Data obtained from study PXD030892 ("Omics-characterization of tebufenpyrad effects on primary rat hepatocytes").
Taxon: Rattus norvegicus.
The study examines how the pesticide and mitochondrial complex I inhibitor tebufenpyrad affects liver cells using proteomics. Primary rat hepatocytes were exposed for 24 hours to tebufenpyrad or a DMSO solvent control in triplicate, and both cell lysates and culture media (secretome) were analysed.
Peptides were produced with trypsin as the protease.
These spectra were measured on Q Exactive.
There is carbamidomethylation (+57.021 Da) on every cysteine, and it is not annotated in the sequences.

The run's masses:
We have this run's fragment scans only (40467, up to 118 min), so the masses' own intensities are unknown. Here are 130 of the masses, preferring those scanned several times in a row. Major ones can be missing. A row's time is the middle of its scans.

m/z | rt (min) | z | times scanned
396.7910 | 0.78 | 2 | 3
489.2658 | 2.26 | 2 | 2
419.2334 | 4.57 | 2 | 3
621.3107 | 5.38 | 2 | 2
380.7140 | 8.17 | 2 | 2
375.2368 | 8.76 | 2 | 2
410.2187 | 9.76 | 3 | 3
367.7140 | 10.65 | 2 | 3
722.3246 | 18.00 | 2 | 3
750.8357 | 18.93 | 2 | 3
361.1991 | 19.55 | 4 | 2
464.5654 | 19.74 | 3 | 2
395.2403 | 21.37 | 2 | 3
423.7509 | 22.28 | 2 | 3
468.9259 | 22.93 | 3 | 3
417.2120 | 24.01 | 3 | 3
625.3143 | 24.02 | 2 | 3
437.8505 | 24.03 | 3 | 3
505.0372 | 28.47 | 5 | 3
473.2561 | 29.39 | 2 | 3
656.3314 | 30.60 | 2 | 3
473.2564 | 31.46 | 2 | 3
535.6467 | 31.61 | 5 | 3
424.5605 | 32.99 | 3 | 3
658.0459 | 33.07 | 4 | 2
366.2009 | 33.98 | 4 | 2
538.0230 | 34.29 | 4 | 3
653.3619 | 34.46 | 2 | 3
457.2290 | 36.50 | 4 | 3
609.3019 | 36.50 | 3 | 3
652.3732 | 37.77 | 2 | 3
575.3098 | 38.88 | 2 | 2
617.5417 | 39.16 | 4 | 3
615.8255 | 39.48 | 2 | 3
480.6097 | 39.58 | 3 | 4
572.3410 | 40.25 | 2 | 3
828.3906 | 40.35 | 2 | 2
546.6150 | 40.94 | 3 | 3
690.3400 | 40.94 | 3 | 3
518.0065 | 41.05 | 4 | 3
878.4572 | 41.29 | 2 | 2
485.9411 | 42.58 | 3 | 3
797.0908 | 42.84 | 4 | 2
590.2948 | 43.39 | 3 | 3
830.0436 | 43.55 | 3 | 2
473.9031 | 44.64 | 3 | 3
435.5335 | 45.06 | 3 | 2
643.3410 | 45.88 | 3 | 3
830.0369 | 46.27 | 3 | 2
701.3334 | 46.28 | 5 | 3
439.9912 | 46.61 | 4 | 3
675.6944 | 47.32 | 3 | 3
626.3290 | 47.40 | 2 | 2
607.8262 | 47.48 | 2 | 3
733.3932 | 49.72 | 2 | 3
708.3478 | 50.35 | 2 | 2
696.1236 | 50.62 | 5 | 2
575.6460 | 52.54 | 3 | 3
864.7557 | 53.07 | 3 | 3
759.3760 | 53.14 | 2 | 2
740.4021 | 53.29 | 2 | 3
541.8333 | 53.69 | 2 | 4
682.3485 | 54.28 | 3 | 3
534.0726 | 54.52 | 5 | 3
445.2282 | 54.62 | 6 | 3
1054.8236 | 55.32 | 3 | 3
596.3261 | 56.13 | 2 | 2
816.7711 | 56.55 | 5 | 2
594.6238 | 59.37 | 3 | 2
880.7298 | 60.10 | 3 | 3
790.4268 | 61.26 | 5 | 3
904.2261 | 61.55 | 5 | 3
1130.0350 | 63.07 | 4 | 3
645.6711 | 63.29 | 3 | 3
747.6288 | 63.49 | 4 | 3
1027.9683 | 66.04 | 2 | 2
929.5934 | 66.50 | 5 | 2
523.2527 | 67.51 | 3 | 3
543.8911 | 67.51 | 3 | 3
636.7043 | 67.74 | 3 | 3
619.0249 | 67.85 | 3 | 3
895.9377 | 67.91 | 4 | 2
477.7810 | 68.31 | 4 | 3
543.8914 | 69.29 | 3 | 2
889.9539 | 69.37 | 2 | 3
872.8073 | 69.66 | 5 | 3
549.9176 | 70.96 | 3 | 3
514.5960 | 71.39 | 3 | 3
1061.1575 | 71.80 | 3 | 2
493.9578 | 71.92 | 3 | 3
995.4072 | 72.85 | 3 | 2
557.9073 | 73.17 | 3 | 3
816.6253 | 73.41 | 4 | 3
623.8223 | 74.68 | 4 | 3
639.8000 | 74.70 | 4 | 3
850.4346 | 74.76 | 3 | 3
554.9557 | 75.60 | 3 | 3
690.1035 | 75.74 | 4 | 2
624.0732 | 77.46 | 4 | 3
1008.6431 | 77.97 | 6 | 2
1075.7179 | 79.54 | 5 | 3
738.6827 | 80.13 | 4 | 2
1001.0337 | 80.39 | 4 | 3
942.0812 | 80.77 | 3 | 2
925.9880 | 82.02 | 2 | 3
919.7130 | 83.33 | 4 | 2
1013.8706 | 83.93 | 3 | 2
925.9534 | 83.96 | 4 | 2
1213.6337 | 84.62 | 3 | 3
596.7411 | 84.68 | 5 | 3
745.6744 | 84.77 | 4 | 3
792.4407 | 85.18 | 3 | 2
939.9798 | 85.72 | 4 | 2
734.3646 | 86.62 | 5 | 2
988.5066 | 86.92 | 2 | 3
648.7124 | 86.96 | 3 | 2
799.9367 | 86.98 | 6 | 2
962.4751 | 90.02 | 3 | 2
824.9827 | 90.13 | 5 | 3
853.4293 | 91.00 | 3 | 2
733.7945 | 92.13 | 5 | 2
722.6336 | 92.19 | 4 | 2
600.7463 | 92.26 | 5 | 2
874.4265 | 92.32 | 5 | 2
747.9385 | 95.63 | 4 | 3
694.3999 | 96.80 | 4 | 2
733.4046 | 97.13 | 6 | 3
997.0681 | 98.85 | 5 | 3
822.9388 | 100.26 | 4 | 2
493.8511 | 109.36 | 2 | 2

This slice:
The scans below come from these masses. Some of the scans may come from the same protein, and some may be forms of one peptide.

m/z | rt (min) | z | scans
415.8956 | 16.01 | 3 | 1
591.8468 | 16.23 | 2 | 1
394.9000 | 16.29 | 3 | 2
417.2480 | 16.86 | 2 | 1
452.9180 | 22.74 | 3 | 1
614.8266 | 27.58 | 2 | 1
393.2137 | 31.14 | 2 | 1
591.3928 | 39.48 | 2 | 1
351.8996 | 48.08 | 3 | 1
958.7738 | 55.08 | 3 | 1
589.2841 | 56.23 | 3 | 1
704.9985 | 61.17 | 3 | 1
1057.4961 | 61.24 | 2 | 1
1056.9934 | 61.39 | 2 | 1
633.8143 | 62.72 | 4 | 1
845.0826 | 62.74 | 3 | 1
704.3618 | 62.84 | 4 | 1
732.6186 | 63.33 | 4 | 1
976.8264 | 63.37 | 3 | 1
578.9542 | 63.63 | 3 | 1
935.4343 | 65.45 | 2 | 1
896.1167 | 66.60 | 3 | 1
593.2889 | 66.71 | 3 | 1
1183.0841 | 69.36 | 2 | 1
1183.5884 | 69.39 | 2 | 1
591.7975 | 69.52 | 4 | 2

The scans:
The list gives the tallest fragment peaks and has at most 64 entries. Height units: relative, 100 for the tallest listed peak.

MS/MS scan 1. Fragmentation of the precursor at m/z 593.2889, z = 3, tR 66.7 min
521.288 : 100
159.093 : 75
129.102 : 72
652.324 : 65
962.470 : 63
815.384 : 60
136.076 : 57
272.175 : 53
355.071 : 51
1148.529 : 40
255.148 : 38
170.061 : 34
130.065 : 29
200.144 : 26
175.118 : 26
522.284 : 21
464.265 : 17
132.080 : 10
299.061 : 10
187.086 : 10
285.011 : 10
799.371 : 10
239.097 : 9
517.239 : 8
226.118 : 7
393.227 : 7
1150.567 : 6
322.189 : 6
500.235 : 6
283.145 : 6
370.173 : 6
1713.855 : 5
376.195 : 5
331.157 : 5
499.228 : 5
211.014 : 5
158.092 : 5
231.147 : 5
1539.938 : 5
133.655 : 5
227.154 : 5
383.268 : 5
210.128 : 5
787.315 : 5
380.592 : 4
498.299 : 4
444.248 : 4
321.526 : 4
Marked peaks: y_5 = 521.288 | imm(W) = 159.093 | y_6 = 652.324 | y_8 = 962.470 | y_7 = 815.384 | imm(Y) = 136.076 | a_2 = 272.175 | y_9 = 1148.529 | y_1 = 175.118 | y_4 = 464.265 | b_6-NH3 = 799.371 | y_3 = 393.227 | y_2 = 322.189 | y_3-NH3 = 376.195 | y_1-NH3 = 158.092 | internal LSDK = 444.248
Putative peptide: WLSDKWFYMGAAFR
Conf.: 0.99
Not ruled out: none found
From: Alpha-1-acid glycoprotein (Orm1, P02764)

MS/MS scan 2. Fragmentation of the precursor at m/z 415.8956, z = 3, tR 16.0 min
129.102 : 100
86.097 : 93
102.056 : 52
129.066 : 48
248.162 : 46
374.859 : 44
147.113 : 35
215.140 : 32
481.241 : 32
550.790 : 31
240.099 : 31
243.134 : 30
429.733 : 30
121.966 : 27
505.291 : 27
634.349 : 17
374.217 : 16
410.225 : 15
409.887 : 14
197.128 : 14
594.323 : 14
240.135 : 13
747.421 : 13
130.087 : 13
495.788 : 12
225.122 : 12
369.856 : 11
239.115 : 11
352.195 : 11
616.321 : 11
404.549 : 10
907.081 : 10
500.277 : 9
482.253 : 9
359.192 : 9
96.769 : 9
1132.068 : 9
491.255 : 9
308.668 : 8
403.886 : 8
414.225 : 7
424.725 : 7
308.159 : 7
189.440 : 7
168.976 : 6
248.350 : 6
Marked peaks: y_1-H2O = 129.102 | imm(L/I) = 86.097 | imm(E) = 102.056 | y_2 = 248.162 | y_1 = 147.113 | internal LE-CO = 215.140 | b_4-H2O = 481.241 | y_9-NH3++ = 550.790 | b_2-NH3 = 240.099 | internal LE = 243.134 | y_7-H2O++ = 429.733 | y_4 = 505.291 | y_5 = 634.349 | y_6++ = 374.217 | p-NH3+++ = 410.225 | p-H2O+++ = 409.887 | b_5-H2O = 594.323 | y_6 = 747.421 | y_1-NH3 = 130.087 | internal LE-H2O = 225.122 | b_2-H2O = 239.115 | b_3-H2O = 352.195 | y_5-H2O = 616.321 | y_3-H2O = 359.192 | b_8-NH3++ = 491.255 | y_5-H2O++ = 308.668
Putative peptide: QQLELEKETK
Conf.: 0.99
Not ruled out: none found
From: Alpha-1-acid glycoprotein (Orm1, P02764)

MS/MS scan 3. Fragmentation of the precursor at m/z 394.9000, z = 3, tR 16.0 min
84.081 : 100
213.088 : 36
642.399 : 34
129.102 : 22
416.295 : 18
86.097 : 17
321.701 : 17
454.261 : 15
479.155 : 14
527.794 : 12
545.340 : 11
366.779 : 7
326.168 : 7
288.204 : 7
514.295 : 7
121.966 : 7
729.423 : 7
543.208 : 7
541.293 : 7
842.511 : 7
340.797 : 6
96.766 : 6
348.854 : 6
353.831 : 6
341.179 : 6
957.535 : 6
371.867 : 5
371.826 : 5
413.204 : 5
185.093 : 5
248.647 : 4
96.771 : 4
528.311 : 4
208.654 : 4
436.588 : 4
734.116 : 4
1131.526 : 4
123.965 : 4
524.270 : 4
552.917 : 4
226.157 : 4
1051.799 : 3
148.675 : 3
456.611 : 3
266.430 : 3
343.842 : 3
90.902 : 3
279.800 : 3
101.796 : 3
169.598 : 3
Marked peaks: imm(K-NH3) = 84.081 | y_5 = 642.399 | y_1-H2O = 129.102 | y_3 = 416.295 | imm(L/I) = 86.097 | y_5++ = 321.701 | b_4 = 454.261 | y_9++ = 527.794 | y_4 = 545.340 | internal PDL = 326.168 | y_6 = 729.423 | b_5 = 541.293 | y_7 = 842.511 | b_3 = 341.179 | y_8 = 957.535 | internal PDLS = 413.204 | y_4-NH3 = 528.311 | y_3++ = 208.654 | b_5-NH3 = 524.270 | b_2 = 226.157
Putative peptide: KPDLSPELRK
Conf.: 0.99
Not ruled out: none found
From: Alpha-1-acid glycoprotein (Orm1, P02764)

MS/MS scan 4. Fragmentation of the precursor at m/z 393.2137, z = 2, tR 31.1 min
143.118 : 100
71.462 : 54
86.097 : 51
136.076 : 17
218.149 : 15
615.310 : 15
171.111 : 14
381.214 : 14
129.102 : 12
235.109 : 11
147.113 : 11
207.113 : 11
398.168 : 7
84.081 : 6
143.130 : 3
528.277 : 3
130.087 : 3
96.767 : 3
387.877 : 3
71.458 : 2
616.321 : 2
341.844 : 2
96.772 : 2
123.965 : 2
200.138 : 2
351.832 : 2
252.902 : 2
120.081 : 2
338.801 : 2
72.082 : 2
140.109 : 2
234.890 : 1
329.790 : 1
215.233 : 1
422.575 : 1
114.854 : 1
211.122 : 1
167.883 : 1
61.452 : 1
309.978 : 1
Marked peaks: a_2 = 143.118 | imm(L/I) = 86.097 | imm(Y) = 136.076 | y_2 = 218.149 | y_5 = 615.310 | b_2 = 171.111 | y_3 = 381.214 | y_1-H2O = 129.102 | internal SF = 235.109 | y_1 = 147.113 | internal SF-CO = 207.113 | internal SFY = 398.168 | imm(K-NH3) = 84.081 | y_4 = 528.277 | y_1-NH3 = 130.087 | y_2-H2O = 200.138 | imm(F) = 120.081
Putative peptide: GLSFYAK
Conf.: 0.99
Not ruled out: none found
From: Alpha-1-acid glycoprotein (Orm1, P02764)

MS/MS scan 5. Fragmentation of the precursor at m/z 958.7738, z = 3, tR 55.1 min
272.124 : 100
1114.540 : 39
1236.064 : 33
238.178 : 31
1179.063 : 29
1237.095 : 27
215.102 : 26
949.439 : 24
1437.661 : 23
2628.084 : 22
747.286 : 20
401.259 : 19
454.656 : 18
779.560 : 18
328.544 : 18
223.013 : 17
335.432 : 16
Marked peaks: b_3 = 272.124 | b_21++ = 1236.064 | b_2 = 215.102 | y_11 = 1437.661
Putative peptide: DVGMDESEIVFVDWTKDKCSEQQK at M+1
Conf.: 0.60
Not ruled out: none found
From: Alpha-1-acid glycoprotein (Orm1, P02764), if the peptide is right

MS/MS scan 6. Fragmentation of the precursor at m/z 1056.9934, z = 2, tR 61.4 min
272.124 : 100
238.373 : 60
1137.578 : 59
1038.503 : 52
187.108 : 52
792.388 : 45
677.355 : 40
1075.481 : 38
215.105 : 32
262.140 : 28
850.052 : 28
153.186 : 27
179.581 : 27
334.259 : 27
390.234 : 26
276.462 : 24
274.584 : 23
Marked peaks: b_3 = 272.124 | y_9 = 1137.578 | a_2 = 187.108 | y_6 = 792.388 | y_5 = 677.355 | b_10 = 1075.481 | b_2 = 215.105 | y_2 = 262.140 | y_3 = 390.234
Putative peptide: DVGMDESEIVFVDWTKDK
Conf.: 0.90
Not ruled out: none found
From: Alpha-1-acid glycoprotein (Orm1, P02764)

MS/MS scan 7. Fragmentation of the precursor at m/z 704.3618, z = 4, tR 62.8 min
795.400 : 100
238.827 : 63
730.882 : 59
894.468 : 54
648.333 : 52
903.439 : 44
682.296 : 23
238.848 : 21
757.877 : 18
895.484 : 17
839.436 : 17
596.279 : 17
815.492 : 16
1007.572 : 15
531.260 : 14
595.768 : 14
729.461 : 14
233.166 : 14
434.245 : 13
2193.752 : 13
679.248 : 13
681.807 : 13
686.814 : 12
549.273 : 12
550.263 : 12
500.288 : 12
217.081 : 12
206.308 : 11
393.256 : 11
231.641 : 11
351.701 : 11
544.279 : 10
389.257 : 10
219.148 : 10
Marked peaks: y_6 = 795.400 | b_13++ = 730.882 | y_7 = 894.468 | y_5 = 648.333 | b_16++ = 903.439 | b_7 = 815.492 | y_8 = 1007.572 | y_4-H2O = 531.260 | y_3 = 434.245 | y_4 = 549.273 | b_4-NH3 = 500.288 | internal ES = 217.081 | b_3 = 389.257
Putative peptide: KIFQQAVKDVGMDESEIVFVDWTK at M+2
Conf.: 0.90
Not ruled out: none found
From: Alpha-1-acid glycoprotein (Orm1, P02764)

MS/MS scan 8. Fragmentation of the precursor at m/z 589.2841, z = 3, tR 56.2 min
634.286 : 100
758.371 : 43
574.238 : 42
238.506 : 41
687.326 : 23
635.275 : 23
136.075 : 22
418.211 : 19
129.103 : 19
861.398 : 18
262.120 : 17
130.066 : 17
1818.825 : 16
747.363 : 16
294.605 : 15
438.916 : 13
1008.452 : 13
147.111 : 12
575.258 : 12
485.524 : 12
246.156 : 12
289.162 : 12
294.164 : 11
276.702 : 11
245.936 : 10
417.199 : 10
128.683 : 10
Marked peaks: y_5 = 634.286 | b_7 = 758.371 | b_5 = 574.238 | b_6 = 687.326 | y_3 = 418.211 | y_7 = 861.398 | internal FN = 262.120 | y_6 = 747.363 | y_2 = 289.162
Putative peptide: HGTFMLAFNLTDENR
Conf.: 0.99
Not ruled out: none found
From: Alpha-1-acid glycoprotein (Orm1, P02764)

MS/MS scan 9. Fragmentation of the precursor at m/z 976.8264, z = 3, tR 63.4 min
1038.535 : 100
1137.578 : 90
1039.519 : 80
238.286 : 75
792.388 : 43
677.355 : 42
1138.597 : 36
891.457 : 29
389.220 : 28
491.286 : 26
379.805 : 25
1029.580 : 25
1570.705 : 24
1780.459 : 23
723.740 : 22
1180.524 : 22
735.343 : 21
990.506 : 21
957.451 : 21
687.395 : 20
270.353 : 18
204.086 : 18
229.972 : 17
Marked peaks: y_8 = 1038.535 | y_9 = 1137.578 | y_6 = 792.388 | y_5 = 677.355 | y_7 = 891.457 | b_3 = 389.220 | y_4 = 491.286 | b_9 = 1029.580 | b_6 = 687.395
Putative peptide: IFQQAVKDVGMDESEIVFVDWTKDK at M+1
Conf.: 0.90
Not ruled out: none found
From: Alpha-1-acid glycoprotein (Orm1, P02764)

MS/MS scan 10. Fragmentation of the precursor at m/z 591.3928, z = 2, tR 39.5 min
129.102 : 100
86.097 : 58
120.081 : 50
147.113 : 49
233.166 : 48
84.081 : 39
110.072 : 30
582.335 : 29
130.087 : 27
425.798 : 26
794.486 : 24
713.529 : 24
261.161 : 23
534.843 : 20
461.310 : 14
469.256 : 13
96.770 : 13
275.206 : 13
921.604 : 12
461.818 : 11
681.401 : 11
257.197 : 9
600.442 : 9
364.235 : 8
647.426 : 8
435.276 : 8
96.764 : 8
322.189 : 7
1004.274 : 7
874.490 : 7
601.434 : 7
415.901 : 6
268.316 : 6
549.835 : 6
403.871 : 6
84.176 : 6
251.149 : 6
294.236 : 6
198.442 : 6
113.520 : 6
Marked peaks: y_1-H2O = 129.102 | imm(L/I) = 86.097 | imm(F) = 120.081 | y_1 = 147.113 | a_2 = 233.166 | imm(K-NH3) = 84.081 | imm(H) = 110.072 | b_5 = 582.335 | y_1-NH3 = 130.087 | y_7++ = 425.798 | b_7 = 794.486 | y_6 = 713.529 | b_2 = 261.161 | y_9++ = 534.843 | y_8++ = 461.310 | b_4 = 469.256 | y_2 = 275.206 | y_2-H2O = 257.197 | y_5 = 600.442 | internal HLI = 364.235 | internal AHL = 322.189 | internal HL = 251.149
Putative peptide: IFAHLIVLKK
Conf.: 0.99
Not ruled out: none found
From: Alpha-1-acid glycoprotein (Orm1, P02764)

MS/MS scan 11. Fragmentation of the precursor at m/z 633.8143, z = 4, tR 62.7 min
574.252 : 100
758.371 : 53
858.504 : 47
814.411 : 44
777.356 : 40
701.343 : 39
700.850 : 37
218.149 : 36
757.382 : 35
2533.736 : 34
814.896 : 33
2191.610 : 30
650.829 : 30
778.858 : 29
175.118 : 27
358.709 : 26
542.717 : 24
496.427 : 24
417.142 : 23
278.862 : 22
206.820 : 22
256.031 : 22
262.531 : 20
Marked peaks: b_5 = 574.252 | b_7 = 758.371 | y_14++ = 814.411 | y_12++ = 700.850 | y_2 = 218.149 | y_13++ = 757.382
Putative peptide: HGTFMLAFNLTDENRGLSFYAK
Conf.: 0.90
Not ruled out: none found
From: Alpha-1-acid glycoprotein (Orm1, P02764)

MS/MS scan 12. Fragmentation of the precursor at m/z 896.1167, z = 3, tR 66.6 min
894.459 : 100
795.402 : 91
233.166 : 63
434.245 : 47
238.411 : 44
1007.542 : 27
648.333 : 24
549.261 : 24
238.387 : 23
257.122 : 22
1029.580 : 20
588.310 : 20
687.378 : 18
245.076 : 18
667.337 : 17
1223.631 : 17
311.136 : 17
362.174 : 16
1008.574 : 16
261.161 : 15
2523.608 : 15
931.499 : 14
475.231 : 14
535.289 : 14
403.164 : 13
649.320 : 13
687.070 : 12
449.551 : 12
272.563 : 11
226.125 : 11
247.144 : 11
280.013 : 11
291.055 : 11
Marked peaks: y_7 = 894.459 | y_6 = 795.402 | a_2 = 233.166 | y_3 = 434.245 | y_8 = 1007.542 | y_5 = 648.333 | y_4 = 549.261 | internal QQ = 257.122 | b_9 = 1029.580 | b_5 = 588.310 | b_6 = 687.378 | internal DE = 245.076 | y_10 = 1223.631 | b_2 = 261.161 | internal FQQA = 475.231 | b_10-NH3++ = 535.289 | internal DVGM = 403.164 | internal VF = 247.144
Putative peptide: IFQQAVKDVGMDESEIVFVDWTK at M+2
Conf.: 0.99
Not ruled out: none found
From: Alpha-1-acid glycoprotein (Orm1, P02764)

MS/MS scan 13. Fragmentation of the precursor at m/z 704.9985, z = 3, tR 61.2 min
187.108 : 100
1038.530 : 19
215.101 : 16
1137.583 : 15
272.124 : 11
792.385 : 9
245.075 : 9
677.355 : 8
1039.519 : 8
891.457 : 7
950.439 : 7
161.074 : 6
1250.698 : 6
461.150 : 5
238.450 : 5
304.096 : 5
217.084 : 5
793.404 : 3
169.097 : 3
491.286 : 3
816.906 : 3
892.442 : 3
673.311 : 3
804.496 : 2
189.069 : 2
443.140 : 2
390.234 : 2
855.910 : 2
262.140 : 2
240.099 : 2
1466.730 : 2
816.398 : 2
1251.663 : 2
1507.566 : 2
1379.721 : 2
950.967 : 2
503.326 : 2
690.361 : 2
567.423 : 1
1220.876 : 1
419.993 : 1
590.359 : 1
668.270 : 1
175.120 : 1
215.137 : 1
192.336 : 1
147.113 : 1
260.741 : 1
Same neutral mass as scan 6, at another charge and at about the same time. Recurring here: that scan's b_2, b_3, y_2, y_3, y_5, y_6 and y_9.
Marked peaks: a_2 = 187.108 | y_8 = 1038.530 | b_2 = 215.101 | y_9 = 1137.583 | b_3 = 272.124 | y_6 = 792.385 | internal DE = 245.075 | y_5 = 677.355 | y_7 = 891.457 | internal GM-CO = 161.074 | y_10 = 1250.698 | internal DESE = 461.150 | internal GMD = 304.096 | internal ES = 217.084 | y_4 = 491.286 | internal GM = 189.069 | y_3 = 390.234 | y_14++ = 855.910 | y_2 = 262.140 | y_12 = 1466.730 | y_11 = 1379.721 | y_11++ = 690.361 | y_1 = 147.113
Putative peptide: DVGMDESEIVFVDWTKDK
Conf.: 0.99
Not ruled out: none found
From: Alpha-1-acid glycoprotein (Orm1, P02764)

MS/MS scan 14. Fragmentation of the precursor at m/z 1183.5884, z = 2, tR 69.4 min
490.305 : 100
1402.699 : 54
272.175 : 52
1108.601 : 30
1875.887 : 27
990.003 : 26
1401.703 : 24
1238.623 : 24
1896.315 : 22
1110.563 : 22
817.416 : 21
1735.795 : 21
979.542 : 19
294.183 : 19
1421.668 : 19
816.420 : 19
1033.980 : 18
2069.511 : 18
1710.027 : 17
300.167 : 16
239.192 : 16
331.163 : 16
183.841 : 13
Marked peaks: y_4 = 490.305 | y_12 13C = 1402.699 | a_2 = 272.175 | y_12 = 1401.703 | b_6 13C = 817.416 | y_8 = 979.542 | y_2 = 294.183 | b_6 = 816.420 | b_2 = 300.167 | internal SDK = 331.163
Putative peptide: WLSDKWFYMGAAFRDPVFK at M+2
Conf.: 0.90
Not ruled out: none found
From: Alpha-1-acid glycoprotein (Orm1, P02764)

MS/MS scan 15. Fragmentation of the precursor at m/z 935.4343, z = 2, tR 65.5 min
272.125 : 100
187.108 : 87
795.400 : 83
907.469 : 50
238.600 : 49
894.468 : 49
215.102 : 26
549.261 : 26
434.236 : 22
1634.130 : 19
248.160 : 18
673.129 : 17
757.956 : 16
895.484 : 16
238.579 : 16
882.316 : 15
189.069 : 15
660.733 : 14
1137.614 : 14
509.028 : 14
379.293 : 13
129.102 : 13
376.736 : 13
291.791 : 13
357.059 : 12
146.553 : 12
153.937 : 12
Compared with scan 6, this peptide measures about 243.12 Da lighter. Shared peaks include scan 6's b_2 and b_3. Moved by the same mass: that scan's y_5 to 434.236 (y_3 here), y_6 to 549.261 (y_4 here), y_9 to 894.468 (y_7 here).
Marked peaks: b_3 = 272.125 | a_2 = 187.108 | y_6 = 795.400 | y_7 = 894.468 | b_2 = 215.102 | y_4 = 549.261 | y_3 = 434.236 | y_2 = 248.160 | internal GM = 189.069 | y_1-H2O = 129.102
Putative peptide: DVGMDESEIVFVDWTK
Conf.: 0.90
Not ruled out: none found
From: Alpha-1-acid glycoprotein (Orm1, P02764)

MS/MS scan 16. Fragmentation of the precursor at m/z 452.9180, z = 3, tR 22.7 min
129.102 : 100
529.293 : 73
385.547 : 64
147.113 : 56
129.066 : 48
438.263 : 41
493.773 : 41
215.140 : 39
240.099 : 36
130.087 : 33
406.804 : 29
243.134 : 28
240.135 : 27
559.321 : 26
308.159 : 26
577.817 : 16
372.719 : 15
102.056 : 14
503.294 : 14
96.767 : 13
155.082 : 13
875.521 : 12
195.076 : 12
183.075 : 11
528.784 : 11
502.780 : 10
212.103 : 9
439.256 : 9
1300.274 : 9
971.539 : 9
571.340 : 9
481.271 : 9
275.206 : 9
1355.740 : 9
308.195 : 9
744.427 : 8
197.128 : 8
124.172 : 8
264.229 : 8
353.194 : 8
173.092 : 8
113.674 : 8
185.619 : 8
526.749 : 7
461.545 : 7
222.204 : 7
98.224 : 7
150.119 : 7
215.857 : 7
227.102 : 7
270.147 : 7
Marked peaks: y_1-H2O = 129.102 | y_1 = 147.113 | y_7++ = 438.263 | y_8-H2O++ = 493.773 | b_2 = 240.099 | y_1-NH3 = 130.087 | y_9++ = 559.321 | y_6-H2O++ = 372.719 | imm(E) = 102.056 | y_7 = 875.521 | y_8++ = 502.780 | a_2 = 212.103 | y_2 = 275.206 | y_5-H2O++ = 308.195 | y_6-H2O = 744.427
Putative peptide: (pyro)-QQLELEKETKK
Conf.: 0.98
Not ruled out: none found
From: Alpha-1-acid glycoprotein (Orm1, P02764)

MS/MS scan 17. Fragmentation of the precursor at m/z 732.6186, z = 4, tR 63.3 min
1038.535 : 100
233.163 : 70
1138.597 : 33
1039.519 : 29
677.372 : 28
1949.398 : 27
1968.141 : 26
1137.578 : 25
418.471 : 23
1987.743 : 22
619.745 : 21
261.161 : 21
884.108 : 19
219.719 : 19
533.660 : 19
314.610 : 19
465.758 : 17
Marked peaks: y_8 = 1038.535 | a_2 = 233.163 | y_5 = 677.372 | y_9 = 1137.578 | b_2 = 261.161 | b_8++ = 465.758
Putative peptide: IFQQAVKDVGMDESEIVFVDWTKDK
Conf.: 0.60
Not ruled out: none found
From: Alpha-1-acid glycoprotein (Orm1, P02764), if the peptide is right

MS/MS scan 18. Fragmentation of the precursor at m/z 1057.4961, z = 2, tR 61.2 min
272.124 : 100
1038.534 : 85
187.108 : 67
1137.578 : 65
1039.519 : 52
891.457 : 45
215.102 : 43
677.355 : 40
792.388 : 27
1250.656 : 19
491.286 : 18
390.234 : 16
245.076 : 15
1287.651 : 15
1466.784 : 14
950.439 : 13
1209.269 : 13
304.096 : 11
Marked peaks: b_3 = 272.124 | y_8 = 1038.534 | a_2 = 187.108 | y_9 = 1137.578 | y_7 = 891.457 | b_2 = 215.102 | y_5 = 677.355 | y_6 = 792.388 | y_10 = 1250.656 | y_4 = 491.286 | y_3 = 390.234 | internal DE = 245.076 | internal GMD = 304.096
Putative peptide: DVGMDESEIVFVDWTKDK at M+1
Conf.: 0.99
Not ruled out: none found
From: Alpha-1-acid glycoprotein (Orm1, P02764)

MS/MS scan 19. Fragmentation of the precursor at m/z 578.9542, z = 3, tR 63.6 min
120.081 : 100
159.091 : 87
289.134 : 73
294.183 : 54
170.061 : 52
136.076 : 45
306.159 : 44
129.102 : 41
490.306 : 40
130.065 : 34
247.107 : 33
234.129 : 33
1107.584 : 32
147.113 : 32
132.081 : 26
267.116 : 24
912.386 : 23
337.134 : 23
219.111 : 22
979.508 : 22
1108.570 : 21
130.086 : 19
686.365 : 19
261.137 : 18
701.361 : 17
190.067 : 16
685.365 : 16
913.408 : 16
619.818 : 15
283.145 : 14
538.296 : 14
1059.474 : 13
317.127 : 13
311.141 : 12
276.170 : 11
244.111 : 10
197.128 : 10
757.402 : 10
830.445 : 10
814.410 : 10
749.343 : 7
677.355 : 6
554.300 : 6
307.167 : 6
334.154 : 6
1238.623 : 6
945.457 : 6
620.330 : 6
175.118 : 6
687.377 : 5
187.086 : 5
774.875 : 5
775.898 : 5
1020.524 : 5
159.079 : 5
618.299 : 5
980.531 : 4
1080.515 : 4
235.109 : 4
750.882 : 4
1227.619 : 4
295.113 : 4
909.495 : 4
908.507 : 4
Marked peaks: imm(F) = 120.081 | imm(W) = 159.091 | y_2 = 294.183 | imm(Y) = 136.076 | a_2 = 306.159 | y_1-H2O = 129.102 | y_4 = 490.306 | y_10 = 1107.584 | y_1 = 147.113 | internal AF = 219.111 | y_1-NH3 = 130.086 | y_12++ = 701.361 | y_11++ = 619.818 | internal FY-CO = 283.145 | internal FY = 311.141 | y_2-H2O = 276.170 | y_3++ = 197.128 | y_10++ = 554.300 | b_2 = 334.154 | y_11 = 1238.623 | y_13++ = 774.875 | y_7 = 908.507
Putative peptide: WFYMGAAFRDPVFK
Conf.: 0.99
Not ruled out: none found
From: Alpha-1-acid glycoprotein (Orm1, P02764)

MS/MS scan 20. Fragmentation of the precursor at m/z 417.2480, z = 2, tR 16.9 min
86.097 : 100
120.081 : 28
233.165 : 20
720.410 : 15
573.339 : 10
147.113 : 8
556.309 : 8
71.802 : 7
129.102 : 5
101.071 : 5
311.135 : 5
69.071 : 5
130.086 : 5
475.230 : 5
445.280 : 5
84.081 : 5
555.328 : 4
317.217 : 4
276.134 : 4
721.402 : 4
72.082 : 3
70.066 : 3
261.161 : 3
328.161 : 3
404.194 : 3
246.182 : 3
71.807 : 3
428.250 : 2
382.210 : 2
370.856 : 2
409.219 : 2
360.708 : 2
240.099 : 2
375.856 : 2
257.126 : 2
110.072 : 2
Marked peaks: imm(L/I) = 86.097 | imm(F) = 120.081 | a_2 = 233.165 | y_6 = 720.410 | y_5 = 573.339 | y_1 = 147.113 | y_5-NH3 = 556.309 | y_1-H2O = 129.102 | imm(Q) = 101.071 | y_1-NH3 = 130.086 | internal FQQA = 475.230 | y_4 = 445.280 | imm(K-NH3) = 84.081 | y_3 = 317.217 | internal FQ = 276.134 | imm(V) = 72.082 | b_2 = 261.161 | internal QQA = 328.161 | internal FQQ = 404.194 | y_2 = 246.182 | y_4-NH3 = 428.250 | y_6++ = 360.708 | internal QQ = 257.126
Putative peptide: IFQQAVK
Conf.: 0.99
Not ruled out: none found
From: Alpha-1-acid glycoprotein (Orm1, P02764)

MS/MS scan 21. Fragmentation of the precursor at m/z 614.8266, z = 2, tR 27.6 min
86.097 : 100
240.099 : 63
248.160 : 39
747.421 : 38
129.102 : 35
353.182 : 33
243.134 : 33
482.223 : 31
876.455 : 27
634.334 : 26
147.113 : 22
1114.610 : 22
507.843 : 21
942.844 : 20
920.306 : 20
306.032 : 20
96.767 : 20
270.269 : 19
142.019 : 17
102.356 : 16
Compared with scan 2, the neutral mass is about 17.03 Da lighter. Recurring here: that scan's y_1, y_2, y_5 and y_6.
Marked peaks: imm(L/I) = 86.097 | b_2 = 240.099 | y_2 = 248.160 | y_6 = 747.421 | y_1-H2O = 129.102 | b_3 = 353.182 | internal LE = 243.134 | b_4 = 482.223 | y_7 = 876.455 | y_5 = 634.334 | y_1 = 147.113
Putative peptide: (pyro)-QQLELEKETK
Conf.: 0.99
Not ruled out: none found
From: Alpha-1-acid glycoprotein (Orm1, P02764)

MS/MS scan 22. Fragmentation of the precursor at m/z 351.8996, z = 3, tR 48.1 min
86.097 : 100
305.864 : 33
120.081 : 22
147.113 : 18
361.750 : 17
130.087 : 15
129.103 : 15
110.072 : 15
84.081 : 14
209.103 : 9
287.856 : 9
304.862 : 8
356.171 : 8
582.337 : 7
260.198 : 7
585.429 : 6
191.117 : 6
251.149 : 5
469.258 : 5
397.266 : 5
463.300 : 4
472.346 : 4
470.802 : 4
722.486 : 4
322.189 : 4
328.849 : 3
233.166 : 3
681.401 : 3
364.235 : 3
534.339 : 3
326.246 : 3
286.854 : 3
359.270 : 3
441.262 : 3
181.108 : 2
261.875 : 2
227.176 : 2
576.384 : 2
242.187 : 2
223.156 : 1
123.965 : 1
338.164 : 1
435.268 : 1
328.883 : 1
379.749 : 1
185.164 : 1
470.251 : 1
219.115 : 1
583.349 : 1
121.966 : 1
Relative to scan 10, this peptide measures about 128.09 Da lighter. The peaks in common include scan 10's b_4, b_5 and y_1. Shifted by that mass, divided by the ion's charge: scan 10's y_5 to 472.346 (y_4 here), y_6 to 585.429 (y_5 here), y_7++ to 361.750 (y_6++ here), y_8++ to 397.266 (y_7++ here), y_9++ to 470.802 (y_8++ here).
Marked peaks: imm(L/I) = 86.097 | imm(F) = 120.081 | y_1 = 147.113 | y_6++ = 361.750 | y_1-NH3 = 130.087 | y_1-H2O = 129.103 | imm(H) = 110.072 | imm(K-NH3) = 84.081 | internal AH = 209.103 | internal FAH = 356.171 | b_5 = 582.337 | y_2 = 260.198 | y_5 = 585.429 | internal FA-CO = 191.117 | internal HL = 251.149 | b_4 = 469.258 | y_7++ = 397.266 | internal HLIV = 463.300 | y_4 = 472.346 | y_8++ = 470.802 | y_6 = 722.486 | internal AHL = 322.189 | a_2 = 233.166 | internal HLI = 364.235 | internal LIV = 326.246 | y_3 = 359.270 | a_4 = 441.262 | internal AH-CO = 181.108 | internal LI = 227.176 | y_2-H2O = 242.187 | internal HL-CO = 223.156 | internal AHLI = 435.268 | internal FA = 219.115
Putative peptide: IFAHLIVLK
Conf.: 0.99
Not ruled out: none found
From: Alpha-1-acid glycoprotein (Orm1, P02764)

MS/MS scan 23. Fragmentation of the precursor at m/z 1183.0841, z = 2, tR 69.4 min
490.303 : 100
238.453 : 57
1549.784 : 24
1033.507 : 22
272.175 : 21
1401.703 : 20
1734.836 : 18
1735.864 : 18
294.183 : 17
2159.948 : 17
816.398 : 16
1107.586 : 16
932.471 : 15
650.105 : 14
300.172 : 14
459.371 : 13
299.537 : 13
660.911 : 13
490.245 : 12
Marked peaks: y_4 = 490.303 | a_2 = 272.175 | y_12 = 1401.703 | y_14 = 1734.836 | y_2 = 294.183 | b_6 = 816.398 | y_10 = 1107.586 | b_2 = 300.172 | internal AFRD = 490.245
Putative peptide: WLSDKWFYMGAAFRDPVFK at M+1
Conf.: 0.90
Not ruled out: none found
From: Alpha-1-acid glycoprotein (Orm1, P02764)

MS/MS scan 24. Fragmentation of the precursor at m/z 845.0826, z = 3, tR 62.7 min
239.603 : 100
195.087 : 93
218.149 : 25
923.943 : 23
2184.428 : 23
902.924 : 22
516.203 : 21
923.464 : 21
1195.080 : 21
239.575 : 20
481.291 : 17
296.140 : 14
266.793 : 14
Marked peaks: b_2 = 195.087 | y_2 = 218.149 | b_16++ = 902.924 | y_16++ = 923.464 | b_3 = 296.140
Putative peptide: HGTFMLAFNLTDENRGLSFYAK at M+1
Conf.: 0.60
Not ruled out: none found
From: Alpha-1-acid glycoprotein (Orm1, P02764), if the peptide is right

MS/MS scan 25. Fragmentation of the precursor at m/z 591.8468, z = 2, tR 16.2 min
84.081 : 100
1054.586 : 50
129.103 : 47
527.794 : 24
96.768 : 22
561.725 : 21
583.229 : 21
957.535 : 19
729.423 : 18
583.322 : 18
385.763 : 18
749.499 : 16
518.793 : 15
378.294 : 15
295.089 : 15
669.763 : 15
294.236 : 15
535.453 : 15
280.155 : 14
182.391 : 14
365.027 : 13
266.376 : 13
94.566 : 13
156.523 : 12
The same neutral mass as scan 3, in a different charge state and at about the same time. Shared peaks include that scan's y_6, y_8 and y_9++.
Marked peaks: imm(K-NH3) = 84.081 | y_9 = 1054.586 | y_1-H2O = 129.103 | y_9++ = 527.794 | y_8 = 957.535 | y_6 = 729.423 | b_9++ = 518.793
Putative peptide: KPDLSPELRK
Conf.: 0.90
Not ruled out: none found
From: Alpha-1-acid glycoprotein (Orm1, P02764)

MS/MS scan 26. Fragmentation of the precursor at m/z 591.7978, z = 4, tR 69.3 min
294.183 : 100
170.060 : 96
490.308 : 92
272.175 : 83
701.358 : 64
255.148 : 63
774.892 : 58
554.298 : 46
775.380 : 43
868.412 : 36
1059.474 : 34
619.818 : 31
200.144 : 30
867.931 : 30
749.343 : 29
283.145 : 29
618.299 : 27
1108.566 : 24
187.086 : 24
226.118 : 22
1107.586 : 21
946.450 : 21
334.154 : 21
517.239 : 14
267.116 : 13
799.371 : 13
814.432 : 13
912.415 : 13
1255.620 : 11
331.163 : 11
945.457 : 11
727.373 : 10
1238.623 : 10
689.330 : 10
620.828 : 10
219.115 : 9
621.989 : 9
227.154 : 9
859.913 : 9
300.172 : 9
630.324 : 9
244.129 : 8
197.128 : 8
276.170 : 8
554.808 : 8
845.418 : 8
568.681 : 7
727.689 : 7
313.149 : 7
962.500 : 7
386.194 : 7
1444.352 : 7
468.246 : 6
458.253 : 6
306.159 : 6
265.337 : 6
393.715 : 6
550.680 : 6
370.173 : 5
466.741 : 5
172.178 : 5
Compared with scan 19, the neutral mass is about 629.32 Da heavier. Recurring here: that scan's y_3++, y_4, y_10, y_10++, y_11, y_11++, y_12++ and y_13++.
Marked peaks: y_2 = 294.183 | y_4 = 490.308 | a_2 = 272.175 | y_12++ = 701.358 | y_13++ = 774.892 | y_10++ = 554.298 | y_11++ = 619.818 | y_14++ = 867.931 | y_10 = 1107.586 | b_7-NH3 = 946.450 | internal WF = 334.154 | internal SDKW = 517.239 | b_6-NH3 = 799.371 | internal SDK = 331.163 | b_7-H2O = 945.457 | y_11 = 1238.623 | internal AF = 219.115 | b_2 = 300.172 | b_5 = 630.324 | internal DK = 244.129 | y_3++ = 197.128 | y_2-H2O = 276.170 | internal SDK-H2O = 313.149 | y_8-NH3 = 962.500 | internal WF-CO = 306.159
Putative peptide: WLSDKWFYMGAAFRDPVFK
Conf.: 0.99
Not ruled out: none found
From: Alpha-1-acid glycoprotein (Orm1, P02764)

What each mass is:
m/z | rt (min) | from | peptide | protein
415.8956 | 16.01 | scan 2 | QQLELEKETK | Orm1
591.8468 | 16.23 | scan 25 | KPDLSPELRK | Orm1
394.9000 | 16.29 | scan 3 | KPDLSPELRK | Orm1
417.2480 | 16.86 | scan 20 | IFQQAVK | Orm1
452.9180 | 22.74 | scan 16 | (pyro)-QQLELEKETKK | Orm1
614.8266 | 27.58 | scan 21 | (pyro)-QQLELEKETK | Orm1
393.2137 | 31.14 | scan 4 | GLSFYAK | Orm1
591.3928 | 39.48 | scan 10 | IFAHLIVLKK | Orm1
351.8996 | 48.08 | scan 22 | IFAHLIVLK | Orm1
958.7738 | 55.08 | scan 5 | DVGMDESEIVFVDWTKDKCSEQQK at M+1 (uncertain) | Orm1, if the peptide is right
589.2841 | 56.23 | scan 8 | HGTFMLAFNLTDENR | Orm1
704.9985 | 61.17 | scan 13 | DVGMDESEIVFVDWTKDK | Orm1
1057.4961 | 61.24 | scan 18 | DVGMDESEIVFVDWTKDK at M+1 | Orm1
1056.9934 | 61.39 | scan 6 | DVGMDESEIVFVDWTKDK | Orm1
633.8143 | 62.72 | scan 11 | HGTFMLAFNLTDENRGLSFYAK | Orm1
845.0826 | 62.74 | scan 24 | HGTFMLAFNLTDENRGLSFYAK at M+1 (uncertain) | Orm1, if the peptide is right
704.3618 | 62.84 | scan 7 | KIFQQAVKDVGMDESEIVFVDWTK at M+2 | Orm1
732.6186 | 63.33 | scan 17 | IFQQAVKDVGMDESEIVFVDWTKDK (uncertain) | Orm1, if the peptide is right
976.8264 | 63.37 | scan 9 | IFQQAVKDVGMDESEIVFVDWTKDK at M+1 | Orm1
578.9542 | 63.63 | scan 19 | WFYMGAAFRDPVFK | Orm1
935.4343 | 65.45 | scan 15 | DVGMDESEIVFVDWTK | Orm1
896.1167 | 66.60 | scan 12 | IFQQAVKDVGMDESEIVFVDWTK at M+2 | Orm1
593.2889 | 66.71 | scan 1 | WLSDKWFYMGAAFR | Orm1
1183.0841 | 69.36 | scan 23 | WLSDKWFYMGAAFRDPVFK at M+1 | Orm1
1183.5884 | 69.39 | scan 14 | WLSDKWFYMGAAFRDPVFK at M+2 | Orm1
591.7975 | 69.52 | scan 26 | WLSDKWFYMGAAFRDPVFK | Orm1

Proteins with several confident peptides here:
- Scans 1, 2, 3, 4, 6, 7, 8, 9, 10, 11, 12, 13, 14, 15, 16, 18, 19, 20, 21, 22, 23, 25 and 26: 17 peptides of Alpha-1-acid glycoprotein (Orm1, P02764). These scans cover residues 39-57, 116-182 and 189-199 of its 205 residues. Scans 5, 17 and 24 may belong here too.